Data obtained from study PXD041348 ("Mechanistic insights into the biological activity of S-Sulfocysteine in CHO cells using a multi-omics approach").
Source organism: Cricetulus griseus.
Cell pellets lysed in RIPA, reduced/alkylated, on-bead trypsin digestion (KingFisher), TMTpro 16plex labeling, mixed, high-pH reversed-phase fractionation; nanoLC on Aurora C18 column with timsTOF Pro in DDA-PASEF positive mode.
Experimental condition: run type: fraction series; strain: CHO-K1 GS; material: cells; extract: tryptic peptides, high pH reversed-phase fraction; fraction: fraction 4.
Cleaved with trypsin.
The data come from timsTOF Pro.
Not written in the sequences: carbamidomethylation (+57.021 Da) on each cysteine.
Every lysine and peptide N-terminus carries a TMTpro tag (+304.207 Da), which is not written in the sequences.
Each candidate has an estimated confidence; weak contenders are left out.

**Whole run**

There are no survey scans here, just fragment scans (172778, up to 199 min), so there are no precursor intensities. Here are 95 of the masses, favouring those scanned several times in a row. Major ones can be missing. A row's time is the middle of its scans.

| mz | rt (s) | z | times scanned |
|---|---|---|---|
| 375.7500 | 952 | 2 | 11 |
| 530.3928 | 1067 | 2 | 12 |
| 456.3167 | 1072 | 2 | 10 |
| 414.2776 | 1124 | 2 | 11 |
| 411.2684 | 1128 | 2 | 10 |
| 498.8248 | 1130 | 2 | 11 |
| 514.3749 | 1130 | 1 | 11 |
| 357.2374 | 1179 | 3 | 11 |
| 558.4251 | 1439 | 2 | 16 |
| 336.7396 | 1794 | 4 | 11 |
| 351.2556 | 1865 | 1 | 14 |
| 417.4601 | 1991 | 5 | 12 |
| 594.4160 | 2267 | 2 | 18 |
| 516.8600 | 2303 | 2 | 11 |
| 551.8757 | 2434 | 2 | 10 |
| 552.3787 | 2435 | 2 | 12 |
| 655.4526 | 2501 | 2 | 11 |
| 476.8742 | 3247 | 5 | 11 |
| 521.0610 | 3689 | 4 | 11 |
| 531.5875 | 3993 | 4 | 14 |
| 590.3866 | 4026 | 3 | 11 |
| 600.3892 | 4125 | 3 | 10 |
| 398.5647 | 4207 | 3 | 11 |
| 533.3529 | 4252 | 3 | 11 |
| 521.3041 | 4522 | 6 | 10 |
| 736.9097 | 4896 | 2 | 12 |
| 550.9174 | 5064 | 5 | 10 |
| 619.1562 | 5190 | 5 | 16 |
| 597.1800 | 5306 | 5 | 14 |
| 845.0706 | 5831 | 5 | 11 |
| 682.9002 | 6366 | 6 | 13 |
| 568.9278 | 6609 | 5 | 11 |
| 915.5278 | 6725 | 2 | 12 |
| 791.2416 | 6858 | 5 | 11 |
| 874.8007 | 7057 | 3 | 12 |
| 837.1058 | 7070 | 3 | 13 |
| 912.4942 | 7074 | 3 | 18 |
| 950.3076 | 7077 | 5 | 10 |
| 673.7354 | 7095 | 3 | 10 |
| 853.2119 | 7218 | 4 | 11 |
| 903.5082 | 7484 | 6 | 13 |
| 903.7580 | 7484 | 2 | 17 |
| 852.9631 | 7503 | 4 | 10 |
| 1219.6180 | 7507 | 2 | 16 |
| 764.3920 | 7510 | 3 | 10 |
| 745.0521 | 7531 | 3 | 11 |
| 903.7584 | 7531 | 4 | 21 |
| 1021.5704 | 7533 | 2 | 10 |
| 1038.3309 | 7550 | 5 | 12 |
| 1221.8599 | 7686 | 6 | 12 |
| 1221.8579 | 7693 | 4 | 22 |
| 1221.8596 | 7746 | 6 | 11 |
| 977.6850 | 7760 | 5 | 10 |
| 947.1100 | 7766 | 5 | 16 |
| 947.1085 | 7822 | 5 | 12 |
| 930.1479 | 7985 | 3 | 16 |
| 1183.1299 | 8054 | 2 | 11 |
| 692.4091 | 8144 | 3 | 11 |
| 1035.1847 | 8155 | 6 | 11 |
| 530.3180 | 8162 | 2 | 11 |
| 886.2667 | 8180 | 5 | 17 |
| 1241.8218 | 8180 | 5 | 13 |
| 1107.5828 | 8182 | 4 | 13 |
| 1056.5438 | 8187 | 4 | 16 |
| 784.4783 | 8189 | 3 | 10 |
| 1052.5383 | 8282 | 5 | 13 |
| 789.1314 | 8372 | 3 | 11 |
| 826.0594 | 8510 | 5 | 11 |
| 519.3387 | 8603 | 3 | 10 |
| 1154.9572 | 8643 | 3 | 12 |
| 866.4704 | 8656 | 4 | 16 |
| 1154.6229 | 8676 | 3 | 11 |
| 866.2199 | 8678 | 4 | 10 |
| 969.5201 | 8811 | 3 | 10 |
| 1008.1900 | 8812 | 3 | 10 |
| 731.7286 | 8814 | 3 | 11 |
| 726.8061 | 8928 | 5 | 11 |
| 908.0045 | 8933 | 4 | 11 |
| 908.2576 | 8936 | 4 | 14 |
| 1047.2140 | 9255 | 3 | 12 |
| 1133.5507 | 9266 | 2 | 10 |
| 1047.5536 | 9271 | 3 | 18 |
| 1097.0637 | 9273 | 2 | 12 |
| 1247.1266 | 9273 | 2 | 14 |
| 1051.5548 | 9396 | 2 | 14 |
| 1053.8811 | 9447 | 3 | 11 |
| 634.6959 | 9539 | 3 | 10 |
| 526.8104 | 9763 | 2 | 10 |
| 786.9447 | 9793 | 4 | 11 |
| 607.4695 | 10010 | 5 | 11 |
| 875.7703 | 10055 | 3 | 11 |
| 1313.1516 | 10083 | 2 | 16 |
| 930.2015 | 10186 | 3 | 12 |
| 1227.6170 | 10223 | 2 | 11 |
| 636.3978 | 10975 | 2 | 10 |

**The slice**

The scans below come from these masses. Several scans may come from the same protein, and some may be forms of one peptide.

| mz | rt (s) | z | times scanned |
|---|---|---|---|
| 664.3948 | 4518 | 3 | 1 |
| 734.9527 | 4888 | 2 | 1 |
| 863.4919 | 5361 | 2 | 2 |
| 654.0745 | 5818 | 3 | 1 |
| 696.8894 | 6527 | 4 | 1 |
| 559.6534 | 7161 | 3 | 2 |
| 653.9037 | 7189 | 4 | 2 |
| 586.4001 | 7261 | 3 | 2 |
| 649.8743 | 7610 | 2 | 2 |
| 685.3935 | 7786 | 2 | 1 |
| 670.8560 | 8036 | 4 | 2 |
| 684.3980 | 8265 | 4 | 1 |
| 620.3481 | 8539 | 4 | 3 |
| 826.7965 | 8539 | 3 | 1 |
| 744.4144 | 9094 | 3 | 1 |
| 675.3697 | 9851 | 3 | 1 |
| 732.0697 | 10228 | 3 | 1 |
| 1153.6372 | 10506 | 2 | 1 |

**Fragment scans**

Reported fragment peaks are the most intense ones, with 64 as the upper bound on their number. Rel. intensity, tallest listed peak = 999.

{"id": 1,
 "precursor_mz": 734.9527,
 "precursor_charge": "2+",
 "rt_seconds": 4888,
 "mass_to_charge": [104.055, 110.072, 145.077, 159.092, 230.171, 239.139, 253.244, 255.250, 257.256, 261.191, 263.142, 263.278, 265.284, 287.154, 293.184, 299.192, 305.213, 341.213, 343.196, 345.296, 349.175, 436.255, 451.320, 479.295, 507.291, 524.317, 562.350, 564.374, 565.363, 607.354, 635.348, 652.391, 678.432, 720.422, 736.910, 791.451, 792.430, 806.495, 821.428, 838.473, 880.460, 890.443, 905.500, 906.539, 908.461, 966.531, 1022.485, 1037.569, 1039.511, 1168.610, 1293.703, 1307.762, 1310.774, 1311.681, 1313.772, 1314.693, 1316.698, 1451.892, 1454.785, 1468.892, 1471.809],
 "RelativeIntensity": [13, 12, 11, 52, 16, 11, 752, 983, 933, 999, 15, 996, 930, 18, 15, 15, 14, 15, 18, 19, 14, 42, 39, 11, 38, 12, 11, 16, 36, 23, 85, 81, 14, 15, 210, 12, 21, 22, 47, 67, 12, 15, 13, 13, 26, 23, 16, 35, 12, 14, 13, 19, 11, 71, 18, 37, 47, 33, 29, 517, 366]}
Assignments:
  451.32 y(1) +K
  806.50 y(5)
  562.35 b(3) +SGL
  720.42 b(5) +TG
  791.45 b(6) +A
  905.50 b(7) +N
  1468.89 precursor
  305.21 intact tag
Candidate sequences:
1. SGLTGANLK (45%)
2. SGLTGANIK (15%)
3. other (40%)
From: G1 to S phase transition 1 (Gspt1, A0A8C2QF63), if the peptide is right

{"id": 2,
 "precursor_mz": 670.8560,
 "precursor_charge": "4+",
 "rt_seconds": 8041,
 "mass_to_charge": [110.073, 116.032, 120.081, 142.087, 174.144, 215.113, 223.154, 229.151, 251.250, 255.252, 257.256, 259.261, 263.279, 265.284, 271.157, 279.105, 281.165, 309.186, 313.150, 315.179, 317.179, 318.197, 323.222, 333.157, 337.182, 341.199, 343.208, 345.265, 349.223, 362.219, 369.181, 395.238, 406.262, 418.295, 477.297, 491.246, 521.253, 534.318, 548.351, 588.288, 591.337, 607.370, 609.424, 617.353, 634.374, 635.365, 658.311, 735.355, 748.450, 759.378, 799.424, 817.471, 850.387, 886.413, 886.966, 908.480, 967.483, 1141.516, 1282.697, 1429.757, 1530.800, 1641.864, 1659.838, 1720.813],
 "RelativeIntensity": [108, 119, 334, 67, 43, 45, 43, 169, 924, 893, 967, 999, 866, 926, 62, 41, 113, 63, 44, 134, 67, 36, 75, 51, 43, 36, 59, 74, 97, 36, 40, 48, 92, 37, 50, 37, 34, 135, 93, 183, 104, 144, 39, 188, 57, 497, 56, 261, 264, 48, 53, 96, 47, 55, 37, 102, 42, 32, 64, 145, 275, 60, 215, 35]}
Assignments:
  491.25 y(4)
  588.29 y(5) +P
  735.36 y(6) +F
  850.39 y(7) +D
  1282.70 y(8) +K
  1429.76 y(9) +F
  1530.80 y(10) +T
  1659.84 y(11) +E
  886.97 y(12)++ +L
  406.26 b(1) +T
  477.30 b(2) +A
  534.32 b(3) +G
  635.37 b(4) +T
  748.45 b(5) +I
  908.48 b(6) +C
  215.11 y(2)-NH3
  617.35 b(4)-H2O
  607.37 a(4)
  120.08 Imm-F
Candidate sequences:
1. TAGTICLETFKDFPQMGR (99%)
From: G1 to S phase transition 1 (Gspt1, A0A8C2QF63)

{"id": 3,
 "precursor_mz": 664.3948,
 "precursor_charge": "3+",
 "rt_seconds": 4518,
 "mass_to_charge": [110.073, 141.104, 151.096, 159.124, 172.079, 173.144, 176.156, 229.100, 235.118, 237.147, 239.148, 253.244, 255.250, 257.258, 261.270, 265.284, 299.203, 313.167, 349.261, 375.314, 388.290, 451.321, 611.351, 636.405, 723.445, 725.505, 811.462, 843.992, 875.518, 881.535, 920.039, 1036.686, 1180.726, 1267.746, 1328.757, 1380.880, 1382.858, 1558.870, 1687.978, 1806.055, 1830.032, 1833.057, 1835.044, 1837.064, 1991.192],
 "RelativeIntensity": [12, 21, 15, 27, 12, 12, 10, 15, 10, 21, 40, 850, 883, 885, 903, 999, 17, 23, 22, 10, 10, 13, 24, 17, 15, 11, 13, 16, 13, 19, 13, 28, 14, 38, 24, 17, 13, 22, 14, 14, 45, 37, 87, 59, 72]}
Assignments:
  451.32 y(1) +K
  611.35 y(2) +C
  811.46 y(4) +SI
  1180.73 b(6)
  1267.75 b(7) +S
Candidate sequences:
1. GKLESGSICK (60%)
2. other (40%)
From: G1 to S phase transition 1 (Gspt1, A0A8C2QF63), if the peptide is right

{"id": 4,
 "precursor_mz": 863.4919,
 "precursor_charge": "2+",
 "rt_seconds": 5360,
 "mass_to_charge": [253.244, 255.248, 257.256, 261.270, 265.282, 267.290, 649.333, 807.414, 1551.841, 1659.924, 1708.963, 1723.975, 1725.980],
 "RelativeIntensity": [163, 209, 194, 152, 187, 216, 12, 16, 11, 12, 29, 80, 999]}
Assignments:
  649.33 b(3) +PCS
  1725.98 precursor
Candidate sequences:
1. PCSGLTGANLK (45%)
2. PCSGLTGANIK (15%)
3. other (40%)
From: G1 to S phase transition 1 (Gspt1, A0A8C2QF63), if the peptide is right

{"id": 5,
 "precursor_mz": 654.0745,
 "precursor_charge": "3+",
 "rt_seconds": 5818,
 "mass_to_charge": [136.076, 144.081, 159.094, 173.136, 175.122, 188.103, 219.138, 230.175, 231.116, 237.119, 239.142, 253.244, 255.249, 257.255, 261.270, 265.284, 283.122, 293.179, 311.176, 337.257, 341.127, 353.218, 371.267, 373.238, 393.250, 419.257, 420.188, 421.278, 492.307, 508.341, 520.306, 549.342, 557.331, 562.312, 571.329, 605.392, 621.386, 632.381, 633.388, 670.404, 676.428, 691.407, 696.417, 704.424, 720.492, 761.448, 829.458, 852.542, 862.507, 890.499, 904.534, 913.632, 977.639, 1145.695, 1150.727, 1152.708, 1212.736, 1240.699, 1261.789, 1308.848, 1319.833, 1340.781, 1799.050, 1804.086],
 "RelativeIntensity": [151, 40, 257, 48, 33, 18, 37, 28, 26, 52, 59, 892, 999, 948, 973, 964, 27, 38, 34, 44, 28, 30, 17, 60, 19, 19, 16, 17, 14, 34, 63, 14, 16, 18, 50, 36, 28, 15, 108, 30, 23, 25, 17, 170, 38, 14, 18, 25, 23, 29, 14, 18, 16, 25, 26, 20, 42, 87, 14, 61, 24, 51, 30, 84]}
Assignments:
  508.34 y(2) +GK
  720.49 y(4) +VL
  977.64 y(7) +GTV
  852.54 b(2) +KD
  571.33 b(5)++ +MGT
  670.40 b(7)++ +VV
Candidate sequences:
1. KDMGTVVLGK (75%)
2. other (25%)
From: G1 to S phase transition 1 (Gspt1, A0A8C2QF63), if the peptide is right

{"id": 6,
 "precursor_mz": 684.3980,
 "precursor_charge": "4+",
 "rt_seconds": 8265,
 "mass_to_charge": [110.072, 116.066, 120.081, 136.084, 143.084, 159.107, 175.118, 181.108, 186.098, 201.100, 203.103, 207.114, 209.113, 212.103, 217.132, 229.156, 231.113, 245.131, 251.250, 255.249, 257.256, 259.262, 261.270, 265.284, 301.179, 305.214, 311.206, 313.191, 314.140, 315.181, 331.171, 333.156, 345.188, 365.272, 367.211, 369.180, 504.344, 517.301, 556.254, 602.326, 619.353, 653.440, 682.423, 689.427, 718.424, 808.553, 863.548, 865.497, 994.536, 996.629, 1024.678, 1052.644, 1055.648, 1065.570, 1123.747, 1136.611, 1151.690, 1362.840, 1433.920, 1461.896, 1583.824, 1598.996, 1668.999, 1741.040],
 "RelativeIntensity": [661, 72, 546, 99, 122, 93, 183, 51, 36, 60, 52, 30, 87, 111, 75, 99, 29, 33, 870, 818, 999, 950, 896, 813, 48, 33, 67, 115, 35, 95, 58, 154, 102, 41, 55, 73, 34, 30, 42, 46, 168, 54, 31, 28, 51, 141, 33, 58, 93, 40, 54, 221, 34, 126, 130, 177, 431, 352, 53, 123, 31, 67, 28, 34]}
Assignments:
  175.12 y(1) +R
  619.35 y(5)
  718.42 y(6) +V
  865.50 y(7) +F
  994.54 y(8) +E
  1065.57 y(9) +A
  1136.61 y(10) +A
  1583.82 y(14)
  808.55 b(2) +AK
  1362.84 b(7)
  1461.90 b(8) +V
  1741.04 b(11) +HAA
  602.33 y(5)-NH3
  301.18 y(5)-H2O++
  1433.92 a(8)
  110.07 Imm-H
  120.08 Imm-F
  305.21 intact tag
Candidate sequences:
1. AKPFVPNVHAAEFVPSFLR (99%)
From: G1 to S phase transition 1 (Gspt1, A0A8C2QF63)

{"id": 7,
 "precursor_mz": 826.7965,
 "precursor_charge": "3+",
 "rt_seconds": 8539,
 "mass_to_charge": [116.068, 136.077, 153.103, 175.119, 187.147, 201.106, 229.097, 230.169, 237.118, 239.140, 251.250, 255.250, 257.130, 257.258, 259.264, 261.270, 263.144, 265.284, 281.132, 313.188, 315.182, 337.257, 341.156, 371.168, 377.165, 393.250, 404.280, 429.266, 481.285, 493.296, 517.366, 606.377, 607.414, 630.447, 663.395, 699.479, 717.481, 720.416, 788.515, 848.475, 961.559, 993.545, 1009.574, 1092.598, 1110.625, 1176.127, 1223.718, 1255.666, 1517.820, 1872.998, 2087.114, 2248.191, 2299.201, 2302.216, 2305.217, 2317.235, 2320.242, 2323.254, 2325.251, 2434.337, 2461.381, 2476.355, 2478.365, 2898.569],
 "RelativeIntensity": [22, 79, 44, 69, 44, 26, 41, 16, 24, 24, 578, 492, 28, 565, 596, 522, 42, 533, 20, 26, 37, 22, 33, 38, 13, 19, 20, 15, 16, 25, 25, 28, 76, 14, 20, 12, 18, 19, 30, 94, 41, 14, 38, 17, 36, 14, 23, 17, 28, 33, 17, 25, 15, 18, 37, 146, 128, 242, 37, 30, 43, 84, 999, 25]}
Assignments:
  175.12 y(1) +R
  607.41 y(2) +K
  1009.57 y(6)
  1110.63 y(7) +T
  1223.72 y(8) +L
  1517.82 y(10) +MY
  1873.00 y(14)
  993.55 y(15)++ +I
  2087.11 y(16) +T
  493.30 b(2) +ST
  606.38 b(3) +I
  663.40 b(4) +G
  720.42 b(5) +G
  848.48 b(6) +Q
  961.56 b(7) +I
  1092.60 b(8) +M
  1255.67 b(9) +Y
  2478.37 precursor
  136.08 Imm-Y
Candidate sequences:
1. STIGGQIMYLTGMVDKR (90%)
From: G1 to S phase transition 1 (Gspt1, A0A8C2QF63)

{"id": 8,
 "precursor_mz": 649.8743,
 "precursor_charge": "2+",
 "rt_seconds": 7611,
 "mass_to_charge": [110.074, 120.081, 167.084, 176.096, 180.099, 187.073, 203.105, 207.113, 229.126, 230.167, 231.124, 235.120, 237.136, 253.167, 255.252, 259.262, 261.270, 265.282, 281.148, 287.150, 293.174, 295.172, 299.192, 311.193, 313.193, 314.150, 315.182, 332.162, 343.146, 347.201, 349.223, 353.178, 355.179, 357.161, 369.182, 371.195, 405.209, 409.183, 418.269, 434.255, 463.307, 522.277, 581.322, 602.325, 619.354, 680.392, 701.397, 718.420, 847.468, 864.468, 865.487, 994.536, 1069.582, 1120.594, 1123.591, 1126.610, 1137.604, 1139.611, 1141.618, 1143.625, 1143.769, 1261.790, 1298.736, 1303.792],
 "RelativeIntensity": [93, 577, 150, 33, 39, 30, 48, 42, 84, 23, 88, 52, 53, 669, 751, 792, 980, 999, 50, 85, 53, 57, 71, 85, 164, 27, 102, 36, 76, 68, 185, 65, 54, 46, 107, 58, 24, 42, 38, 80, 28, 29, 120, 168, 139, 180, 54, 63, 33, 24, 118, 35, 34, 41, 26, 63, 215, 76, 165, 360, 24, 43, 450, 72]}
Assignments:
  619.35 y(5)
  718.42 y(6) +V
  865.49 y(7) +F
  434.26 b(1) +E
  581.32 b(2) +F
  680.39 b(3) +V
  864.47 b(5) +PS
  602.33 y(5)-NH3
  701.40 y(6)-NH3
  1298.74 precursor
  120.08 Imm-F
Candidate sequences:
1. EFVPSFLR (45%)
2. other (55%)
From: G1 to S phase transition 1 (Gspt1, A0A8C2QF63), if the peptide is right

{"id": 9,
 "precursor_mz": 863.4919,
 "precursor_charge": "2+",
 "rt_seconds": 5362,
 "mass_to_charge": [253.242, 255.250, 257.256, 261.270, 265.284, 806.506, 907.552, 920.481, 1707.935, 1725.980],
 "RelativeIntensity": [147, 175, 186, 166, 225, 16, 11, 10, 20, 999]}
Assignments:
  806.51 y(5)
  907.55 y(6) +T
  920.48 b(6)
  1725.98 precursor
Candidate sequences:
1. PCSGLTGANLK (45%)
2. PCSGLTGANIK (15%)
3. other (40%)
From: G1 to S phase transition 1 (Gspt1, A0A8C2QF63), if the peptide is right

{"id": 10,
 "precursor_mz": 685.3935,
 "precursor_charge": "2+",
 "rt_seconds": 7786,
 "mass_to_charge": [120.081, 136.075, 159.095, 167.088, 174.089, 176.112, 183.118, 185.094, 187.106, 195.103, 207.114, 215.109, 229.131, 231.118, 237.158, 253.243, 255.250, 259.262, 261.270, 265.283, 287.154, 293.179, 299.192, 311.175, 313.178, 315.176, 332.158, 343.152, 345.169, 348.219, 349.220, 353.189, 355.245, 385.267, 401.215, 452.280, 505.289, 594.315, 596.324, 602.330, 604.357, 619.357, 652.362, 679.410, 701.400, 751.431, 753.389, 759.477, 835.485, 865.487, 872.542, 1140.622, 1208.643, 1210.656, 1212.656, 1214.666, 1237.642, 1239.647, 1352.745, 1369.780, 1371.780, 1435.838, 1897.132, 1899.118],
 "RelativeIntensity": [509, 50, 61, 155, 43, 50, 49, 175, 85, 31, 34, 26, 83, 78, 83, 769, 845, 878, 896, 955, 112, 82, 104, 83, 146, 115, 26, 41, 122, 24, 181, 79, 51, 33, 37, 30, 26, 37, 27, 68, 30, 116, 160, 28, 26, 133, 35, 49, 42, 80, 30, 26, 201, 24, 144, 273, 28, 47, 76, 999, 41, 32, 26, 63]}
Assignments: nothing assigned
Candidate sequences: unidentified

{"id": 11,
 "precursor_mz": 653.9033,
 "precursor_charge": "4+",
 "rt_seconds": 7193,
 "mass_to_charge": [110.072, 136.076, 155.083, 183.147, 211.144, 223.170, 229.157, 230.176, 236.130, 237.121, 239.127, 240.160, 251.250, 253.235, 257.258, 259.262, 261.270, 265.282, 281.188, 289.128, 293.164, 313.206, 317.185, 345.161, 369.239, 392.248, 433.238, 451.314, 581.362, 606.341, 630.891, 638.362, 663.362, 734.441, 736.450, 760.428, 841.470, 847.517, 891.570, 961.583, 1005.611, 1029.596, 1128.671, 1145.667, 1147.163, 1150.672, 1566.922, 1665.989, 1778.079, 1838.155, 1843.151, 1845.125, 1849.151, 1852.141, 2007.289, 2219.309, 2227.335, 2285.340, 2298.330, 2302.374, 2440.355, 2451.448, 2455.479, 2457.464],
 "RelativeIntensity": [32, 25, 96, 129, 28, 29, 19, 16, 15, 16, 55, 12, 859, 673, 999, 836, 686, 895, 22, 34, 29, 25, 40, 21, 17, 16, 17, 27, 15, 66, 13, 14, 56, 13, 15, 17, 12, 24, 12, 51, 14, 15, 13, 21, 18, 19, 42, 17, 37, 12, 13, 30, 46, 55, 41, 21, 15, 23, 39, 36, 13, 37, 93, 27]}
Assignments:
  451.31 y(1) +K
  581.36 y(4)++ +DKY
  630.89 y(5)++ +V
  2007.29 y(12)
  392.25 b(1) +S
  606.34 b(3) +VD
  663.36 b(4) +G
  760.43 b(5) +P
  1029.60 b(7) +IR
  1566.92 b(12)
  136.08 Imm-Y
Candidate sequences:
1. SVDGPIRLPIVDKYK (90%)
From: G1 to S phase transition 1 (Gspt1, A0A8C2QF63)

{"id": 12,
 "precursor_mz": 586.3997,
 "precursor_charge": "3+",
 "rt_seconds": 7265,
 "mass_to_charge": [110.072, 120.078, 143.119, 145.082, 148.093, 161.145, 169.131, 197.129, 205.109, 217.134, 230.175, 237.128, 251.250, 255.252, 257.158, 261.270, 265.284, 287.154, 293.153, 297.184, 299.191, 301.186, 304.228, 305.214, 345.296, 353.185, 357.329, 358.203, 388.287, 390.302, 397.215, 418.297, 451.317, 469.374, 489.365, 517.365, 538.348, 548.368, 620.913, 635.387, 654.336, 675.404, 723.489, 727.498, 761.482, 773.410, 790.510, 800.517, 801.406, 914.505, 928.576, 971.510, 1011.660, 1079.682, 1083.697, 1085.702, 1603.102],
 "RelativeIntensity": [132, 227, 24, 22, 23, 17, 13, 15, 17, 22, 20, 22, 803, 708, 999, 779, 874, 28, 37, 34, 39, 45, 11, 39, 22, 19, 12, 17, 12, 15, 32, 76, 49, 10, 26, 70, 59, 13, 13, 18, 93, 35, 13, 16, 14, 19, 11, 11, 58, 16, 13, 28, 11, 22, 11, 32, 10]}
Assignments:
  451.32 y(1) +K
  620.91 y(5)++
  418.30 b(1) +L
  517.37 b(2) +V
  761.48 b(4) +PF
  390.30 a(1)
  489.37 a(2)
  120.08 Imm-F
  305.21 intact tag
Candidate sequences:
1. LVPFLKK (90%)
From: G1 to S phase transition 1 (Gspt1, A0A8C2QF63)
Likely also present: FSDFLGLHSK, 3+, precursor 587.00. Ions: y(2) 538.35, b(3) 654.34, y(3) 675.40, b(4) 801.41, b(6) 971.51

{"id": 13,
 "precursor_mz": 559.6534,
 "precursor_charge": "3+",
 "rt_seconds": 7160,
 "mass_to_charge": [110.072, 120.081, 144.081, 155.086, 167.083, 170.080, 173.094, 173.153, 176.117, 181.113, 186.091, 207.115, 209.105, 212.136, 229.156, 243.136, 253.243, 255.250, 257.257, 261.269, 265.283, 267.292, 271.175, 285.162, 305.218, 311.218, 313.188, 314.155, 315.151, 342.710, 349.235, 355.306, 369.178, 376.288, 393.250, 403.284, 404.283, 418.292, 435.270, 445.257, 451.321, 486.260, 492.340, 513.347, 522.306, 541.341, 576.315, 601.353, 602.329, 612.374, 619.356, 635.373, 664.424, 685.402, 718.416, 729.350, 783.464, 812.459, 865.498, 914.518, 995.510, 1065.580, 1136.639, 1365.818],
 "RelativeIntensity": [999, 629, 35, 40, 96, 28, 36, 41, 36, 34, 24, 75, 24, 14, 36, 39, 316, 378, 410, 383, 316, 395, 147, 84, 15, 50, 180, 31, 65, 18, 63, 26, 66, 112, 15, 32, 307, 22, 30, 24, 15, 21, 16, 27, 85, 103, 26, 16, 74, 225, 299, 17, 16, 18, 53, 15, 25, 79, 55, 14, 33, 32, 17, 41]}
Against scan 6, this peptide measures about 1057.62 Da lighter. Recurring here: scan 6's y(5), y(6), y(7) and y(9).
Assignments:
  435.27 y(3) +FLR
  522.31 y(4) +S
  619.36 y(5) +P
  718.42 y(6) +V
  865.50 y(7) +F
  1065.58 y(9) +AE
  404.28 b(1) +V
  541.34 b(2) +H
  271.18 b(2)++
  612.37 b(3) +A
  812.46 b(5) +AE
  601.35 y(5)-H2O
  602.33 y(5)-NH3
  376.29 a(1)
  513.35 a(2)
  209.11 internal-HA
  110.07 Imm-H
  120.08 Imm-F
Candidate sequences:
1. VHAAEFVPSFLR (99%)
From: G1 to S phase transition 1 (Gspt1, A0A8C2QF63)

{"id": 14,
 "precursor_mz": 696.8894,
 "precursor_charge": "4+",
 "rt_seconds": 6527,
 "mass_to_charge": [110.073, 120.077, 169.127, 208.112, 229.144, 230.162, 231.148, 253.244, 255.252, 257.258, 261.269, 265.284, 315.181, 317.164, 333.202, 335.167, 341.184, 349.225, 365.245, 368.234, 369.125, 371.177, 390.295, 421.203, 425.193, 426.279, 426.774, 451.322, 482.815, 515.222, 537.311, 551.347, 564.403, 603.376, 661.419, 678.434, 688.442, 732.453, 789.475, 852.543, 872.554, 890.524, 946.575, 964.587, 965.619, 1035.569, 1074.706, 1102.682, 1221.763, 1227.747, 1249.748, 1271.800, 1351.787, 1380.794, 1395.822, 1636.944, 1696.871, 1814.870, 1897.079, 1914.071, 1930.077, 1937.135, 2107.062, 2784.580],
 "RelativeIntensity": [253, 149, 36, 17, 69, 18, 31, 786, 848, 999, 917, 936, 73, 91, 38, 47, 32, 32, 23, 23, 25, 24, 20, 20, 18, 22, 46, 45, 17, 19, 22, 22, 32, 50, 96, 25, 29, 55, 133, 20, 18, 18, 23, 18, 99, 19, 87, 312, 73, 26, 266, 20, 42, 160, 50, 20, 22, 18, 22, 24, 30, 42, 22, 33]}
Assignments: nothing assigned
Candidate sequences: unassigned

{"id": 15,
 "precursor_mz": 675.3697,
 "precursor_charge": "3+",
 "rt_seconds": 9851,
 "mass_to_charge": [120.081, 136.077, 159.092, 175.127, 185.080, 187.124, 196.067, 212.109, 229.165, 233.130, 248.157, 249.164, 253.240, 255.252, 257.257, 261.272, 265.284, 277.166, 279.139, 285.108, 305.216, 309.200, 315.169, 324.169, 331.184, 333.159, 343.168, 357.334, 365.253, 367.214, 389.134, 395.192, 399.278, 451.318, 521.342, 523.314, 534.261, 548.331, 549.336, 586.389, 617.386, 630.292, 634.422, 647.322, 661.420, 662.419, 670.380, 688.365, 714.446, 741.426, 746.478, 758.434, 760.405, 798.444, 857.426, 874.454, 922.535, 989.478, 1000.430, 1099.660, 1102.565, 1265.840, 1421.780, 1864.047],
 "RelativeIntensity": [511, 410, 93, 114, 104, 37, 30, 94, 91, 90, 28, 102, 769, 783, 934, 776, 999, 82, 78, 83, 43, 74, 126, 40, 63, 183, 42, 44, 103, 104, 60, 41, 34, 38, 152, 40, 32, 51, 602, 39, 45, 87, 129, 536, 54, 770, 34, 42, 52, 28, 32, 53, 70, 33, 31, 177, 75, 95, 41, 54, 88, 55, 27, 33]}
Assignments:
  647.32 y(5)
  324.17 y(5)++
  760.41 y(6) +L
  874.45 y(7) +N
  989.48 y(8) +D
  1102.57 y(9) +L
  549.34 b(2) +PF
  662.42 b(3) +I
  922.54 b(5) +PY
  630.29 y(5)-NH3
  857.43 y(7)-NH3
  521.34 a(2)
  634.42 a(3)
  120.08 Imm-F
  136.08 Imm-Y
  305.22 intact tag
Candidate sequences:
1. PFIPYLDNLPNFNR (99%)
From: G1 to S phase transition 1 (Gspt1, A0A8C2QF63)

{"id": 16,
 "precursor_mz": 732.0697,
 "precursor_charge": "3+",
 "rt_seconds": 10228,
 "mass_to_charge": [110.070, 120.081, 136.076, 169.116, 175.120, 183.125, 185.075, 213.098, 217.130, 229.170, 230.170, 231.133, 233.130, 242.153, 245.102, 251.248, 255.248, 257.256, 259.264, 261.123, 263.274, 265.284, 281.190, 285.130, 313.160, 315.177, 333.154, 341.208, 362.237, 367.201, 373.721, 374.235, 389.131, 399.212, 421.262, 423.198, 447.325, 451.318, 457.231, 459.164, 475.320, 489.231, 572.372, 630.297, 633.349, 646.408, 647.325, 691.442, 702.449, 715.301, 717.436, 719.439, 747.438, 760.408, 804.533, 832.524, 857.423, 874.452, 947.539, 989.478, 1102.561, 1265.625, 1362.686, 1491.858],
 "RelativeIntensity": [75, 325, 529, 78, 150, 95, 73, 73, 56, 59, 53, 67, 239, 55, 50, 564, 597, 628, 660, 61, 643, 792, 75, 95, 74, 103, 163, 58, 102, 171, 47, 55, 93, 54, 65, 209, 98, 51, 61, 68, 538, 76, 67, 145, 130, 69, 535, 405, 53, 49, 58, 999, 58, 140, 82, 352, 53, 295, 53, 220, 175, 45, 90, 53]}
Against scan 15, the neutral mass is about 170.10 Da heavier. Recurring here: scan 15's y(5), y(6), y(7), y(8) and y(9). Moved by the same mass: that scan's b(2) to 719.44 (b(4) here), b(3) to 832.52 (b(5) here).
Assignments:
  175.12 y(1) +R
  647.33 y(5)
  760.41 y(6) +L
  874.45 y(7) +N
  989.48 y(8) +D
  1102.56 y(9) +L
  1265.63 y(10) +Y
  1362.69 y(11) +P
  362.24 b(1) +G
  475.32 b(2) +L
  572.37 b(3) +P
  719.44 b(4) +F
  832.52 b(5) +I
  630.30 y(5)-NH3
  857.42 y(7)-NH3
  447.33 a(2)
  691.44 a(4)
  804.53 a(5)
  489.23 internal-PYLD
  120.08 Imm-F
  136.08 Imm-Y
Candidate sequences:
1. GLPFIPYLDNLPNFNR (99%)
From: G1 to S phase transition 1 (Gspt1, A0A8C2QF63)

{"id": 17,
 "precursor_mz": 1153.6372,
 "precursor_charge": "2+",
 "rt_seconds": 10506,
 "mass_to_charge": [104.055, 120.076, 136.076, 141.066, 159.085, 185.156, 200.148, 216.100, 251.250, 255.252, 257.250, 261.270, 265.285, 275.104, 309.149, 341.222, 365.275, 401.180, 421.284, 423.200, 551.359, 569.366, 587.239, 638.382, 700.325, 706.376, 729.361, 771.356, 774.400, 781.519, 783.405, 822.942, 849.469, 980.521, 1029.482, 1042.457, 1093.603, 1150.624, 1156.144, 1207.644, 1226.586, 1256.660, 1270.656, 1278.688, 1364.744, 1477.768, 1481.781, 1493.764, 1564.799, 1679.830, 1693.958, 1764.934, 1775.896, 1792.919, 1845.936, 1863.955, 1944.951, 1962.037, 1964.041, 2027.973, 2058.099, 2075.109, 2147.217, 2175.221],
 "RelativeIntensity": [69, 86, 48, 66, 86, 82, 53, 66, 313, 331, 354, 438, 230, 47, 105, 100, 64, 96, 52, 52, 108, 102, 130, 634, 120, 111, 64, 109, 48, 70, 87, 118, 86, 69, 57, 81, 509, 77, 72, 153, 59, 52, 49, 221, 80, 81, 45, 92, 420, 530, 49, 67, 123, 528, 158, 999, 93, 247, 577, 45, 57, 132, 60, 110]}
Assignments:
  638.38 b(3) +SFV
  849.47 b(5) +PN
  980.52 b(6) +M
  1093.60 b(7) +I
  1150.62 b(8) +G
  1207.64 b(9) +G
  1278.69 b(10) +A
  1493.76 b(12) +SQ
  1564.80 b(13) +A
  1679.83 b(14) +D
  1792.92 b(15) +L
  1863.96 b(16) +A
  1775.90 b(15)-NH3
  1845.94 b(16)-H2O
  2058.10 b(18)-H2O
  1764.93 a(15)
  104.06 Imm-M
Candidate sequences:
1. SFVPNMIGGASQADLAVLVI (99%)
From: G1 to S phase transition 1 (Gspt1, A0A8C2QF63)

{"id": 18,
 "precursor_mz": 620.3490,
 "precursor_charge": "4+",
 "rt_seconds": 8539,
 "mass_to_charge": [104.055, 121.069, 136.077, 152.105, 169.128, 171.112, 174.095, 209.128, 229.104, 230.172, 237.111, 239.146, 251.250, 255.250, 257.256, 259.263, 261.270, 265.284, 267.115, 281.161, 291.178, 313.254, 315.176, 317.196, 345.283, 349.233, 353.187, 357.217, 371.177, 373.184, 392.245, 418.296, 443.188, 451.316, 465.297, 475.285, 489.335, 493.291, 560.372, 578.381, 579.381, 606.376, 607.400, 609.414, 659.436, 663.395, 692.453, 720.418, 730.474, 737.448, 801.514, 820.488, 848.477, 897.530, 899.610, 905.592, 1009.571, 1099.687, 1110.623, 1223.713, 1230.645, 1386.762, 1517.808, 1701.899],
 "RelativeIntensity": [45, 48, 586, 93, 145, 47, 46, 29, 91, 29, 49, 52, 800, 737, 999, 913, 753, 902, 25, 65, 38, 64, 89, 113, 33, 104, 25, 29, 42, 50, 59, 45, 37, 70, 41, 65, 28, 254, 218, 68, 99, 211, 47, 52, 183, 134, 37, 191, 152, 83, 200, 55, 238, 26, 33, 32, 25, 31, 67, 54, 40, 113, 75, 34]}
The same neutral mass as scan 7, in a different charge state and at about the same time. The peaks in common include scan 7's b(3), b(4), b(5), b(6), y(6), y(7), y(8) and y(10).
Assignments:
  1009.57 y(6)
  1110.62 y(7) +T
  1223.71 y(8) +L
  1386.76 y(9) +Y
  1517.81 y(10) +M
  392.25 b(1) +S
  493.29 b(2) +T
  606.38 b(3) +I
  663.40 b(4) +G
  720.42 b(5) +G
  848.48 b(6) +Q
  475.29 b(2)-H2O
  465.30 a(2)
  578.38 a(3)
  136.08 Imm-Y
Candidate sequences:
1. STIGGQIMYLTGMVDKR (99%)
From: G1 to S phase transition 1 (Gspt1, A0A8C2QF63)

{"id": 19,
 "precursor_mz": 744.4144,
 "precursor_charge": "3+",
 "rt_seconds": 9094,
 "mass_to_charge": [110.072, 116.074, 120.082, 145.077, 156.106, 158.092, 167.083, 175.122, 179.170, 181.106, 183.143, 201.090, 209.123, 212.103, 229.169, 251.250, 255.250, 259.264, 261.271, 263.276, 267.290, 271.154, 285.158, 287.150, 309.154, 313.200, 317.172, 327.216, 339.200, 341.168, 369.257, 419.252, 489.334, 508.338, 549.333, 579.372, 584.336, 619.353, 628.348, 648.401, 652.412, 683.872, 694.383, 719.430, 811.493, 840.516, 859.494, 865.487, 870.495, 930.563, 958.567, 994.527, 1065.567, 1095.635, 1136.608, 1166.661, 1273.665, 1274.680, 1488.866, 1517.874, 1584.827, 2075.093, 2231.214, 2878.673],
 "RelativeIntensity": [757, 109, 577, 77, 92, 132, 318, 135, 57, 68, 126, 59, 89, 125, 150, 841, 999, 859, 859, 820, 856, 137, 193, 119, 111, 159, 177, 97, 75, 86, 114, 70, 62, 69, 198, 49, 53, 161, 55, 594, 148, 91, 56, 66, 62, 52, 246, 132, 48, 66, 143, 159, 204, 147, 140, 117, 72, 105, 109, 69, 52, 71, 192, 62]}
Compared with scan 6, the neutral mass is about 503.34 Da lighter. The peaks in common include that scan's y(5), y(7), y(8), y(9) and y(10). Shifted by that mass: scan 6's b(7) to 859.49 (b(5) here), b(8) to 958.57 (b(6) here).
Assignments:
  619.35 y(5)
  865.49 y(7) +FV
  994.53 y(8) +E
  1065.57 y(9) +A
  1136.61 y(10) +A
  1273.67 y(11) +H
  549.33 b(2) +PF
  648.40 b(3) +V
  859.49 b(5) +PN
  958.57 b(6) +V
  1095.64 b(7) +H
  1166.66 b(8) +A
  683.87 b(10)++ +AE
  158.09 y(1)-NH3
  930.56 a(6)
  2231.21 precursor
  110.07 Imm-H
  120.08 Imm-F
Candidate sequences:
1. PFVPNVHAAEFVPSFLR (99%)
From: G1 to S phase transition 1 (Gspt1, A0A8C2QF63)

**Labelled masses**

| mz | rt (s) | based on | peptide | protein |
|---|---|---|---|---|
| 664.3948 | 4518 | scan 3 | GKLESGSICK (uncertain) | Gspt1, if the peptide is right |
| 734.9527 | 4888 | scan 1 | SGLTGANLK (only a guess) | Gspt1, if the peptide is right |
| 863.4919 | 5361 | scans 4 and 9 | PCSGLTGANLK (only a guess) | Gspt1, if the peptide is right |
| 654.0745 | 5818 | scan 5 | KDMGTVVLGK (uncertain) | Gspt1, if the peptide is right |
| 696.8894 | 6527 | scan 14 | unknown | - |
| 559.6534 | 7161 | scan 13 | VHAAEFVPSFLR | Gspt1 |
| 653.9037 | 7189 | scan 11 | SVDGPIRLPIVDKYK | Gspt1 |
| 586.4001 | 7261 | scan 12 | LVPFLKK | Gspt1 |
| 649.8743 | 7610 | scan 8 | EFVPSFLR (only a guess) | Gspt1, if the peptide is right |
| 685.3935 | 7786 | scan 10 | unknown | - |
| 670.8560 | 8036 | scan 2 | TAGTICLETFKDFPQMGR | Gspt1 |
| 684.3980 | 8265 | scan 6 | AKPFVPNVHAAEFVPSFLR | Gspt1 |
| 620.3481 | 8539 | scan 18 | STIGGQIMYLTGMVDKR | Gspt1 |
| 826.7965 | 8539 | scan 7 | STIGGQIMYLTGMVDKR | Gspt1 |
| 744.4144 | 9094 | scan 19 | PFVPNVHAAEFVPSFLR | Gspt1 |
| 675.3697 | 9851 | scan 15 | PFIPYLDNLPNFNR | Gspt1 |
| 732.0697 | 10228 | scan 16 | GLPFIPYLDNLPNFNR | Gspt1 |
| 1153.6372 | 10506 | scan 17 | SFVPNMIGGASQADLAVLVI | Gspt1 |

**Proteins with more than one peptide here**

- Scans 2, 6, 7, 11, 12, 13, 15, 16, 17, 18 and 19: 10 peptides of G1 to S phase transition 1 (Gspt1, A0A8C2QF63). These scans cover residues 68-86, 222-238, 298-317, 375-381, 415-445 and 593-610 of its 633 residues. Scans 1, 3, 4, 5, 8 and 9 may belong here too.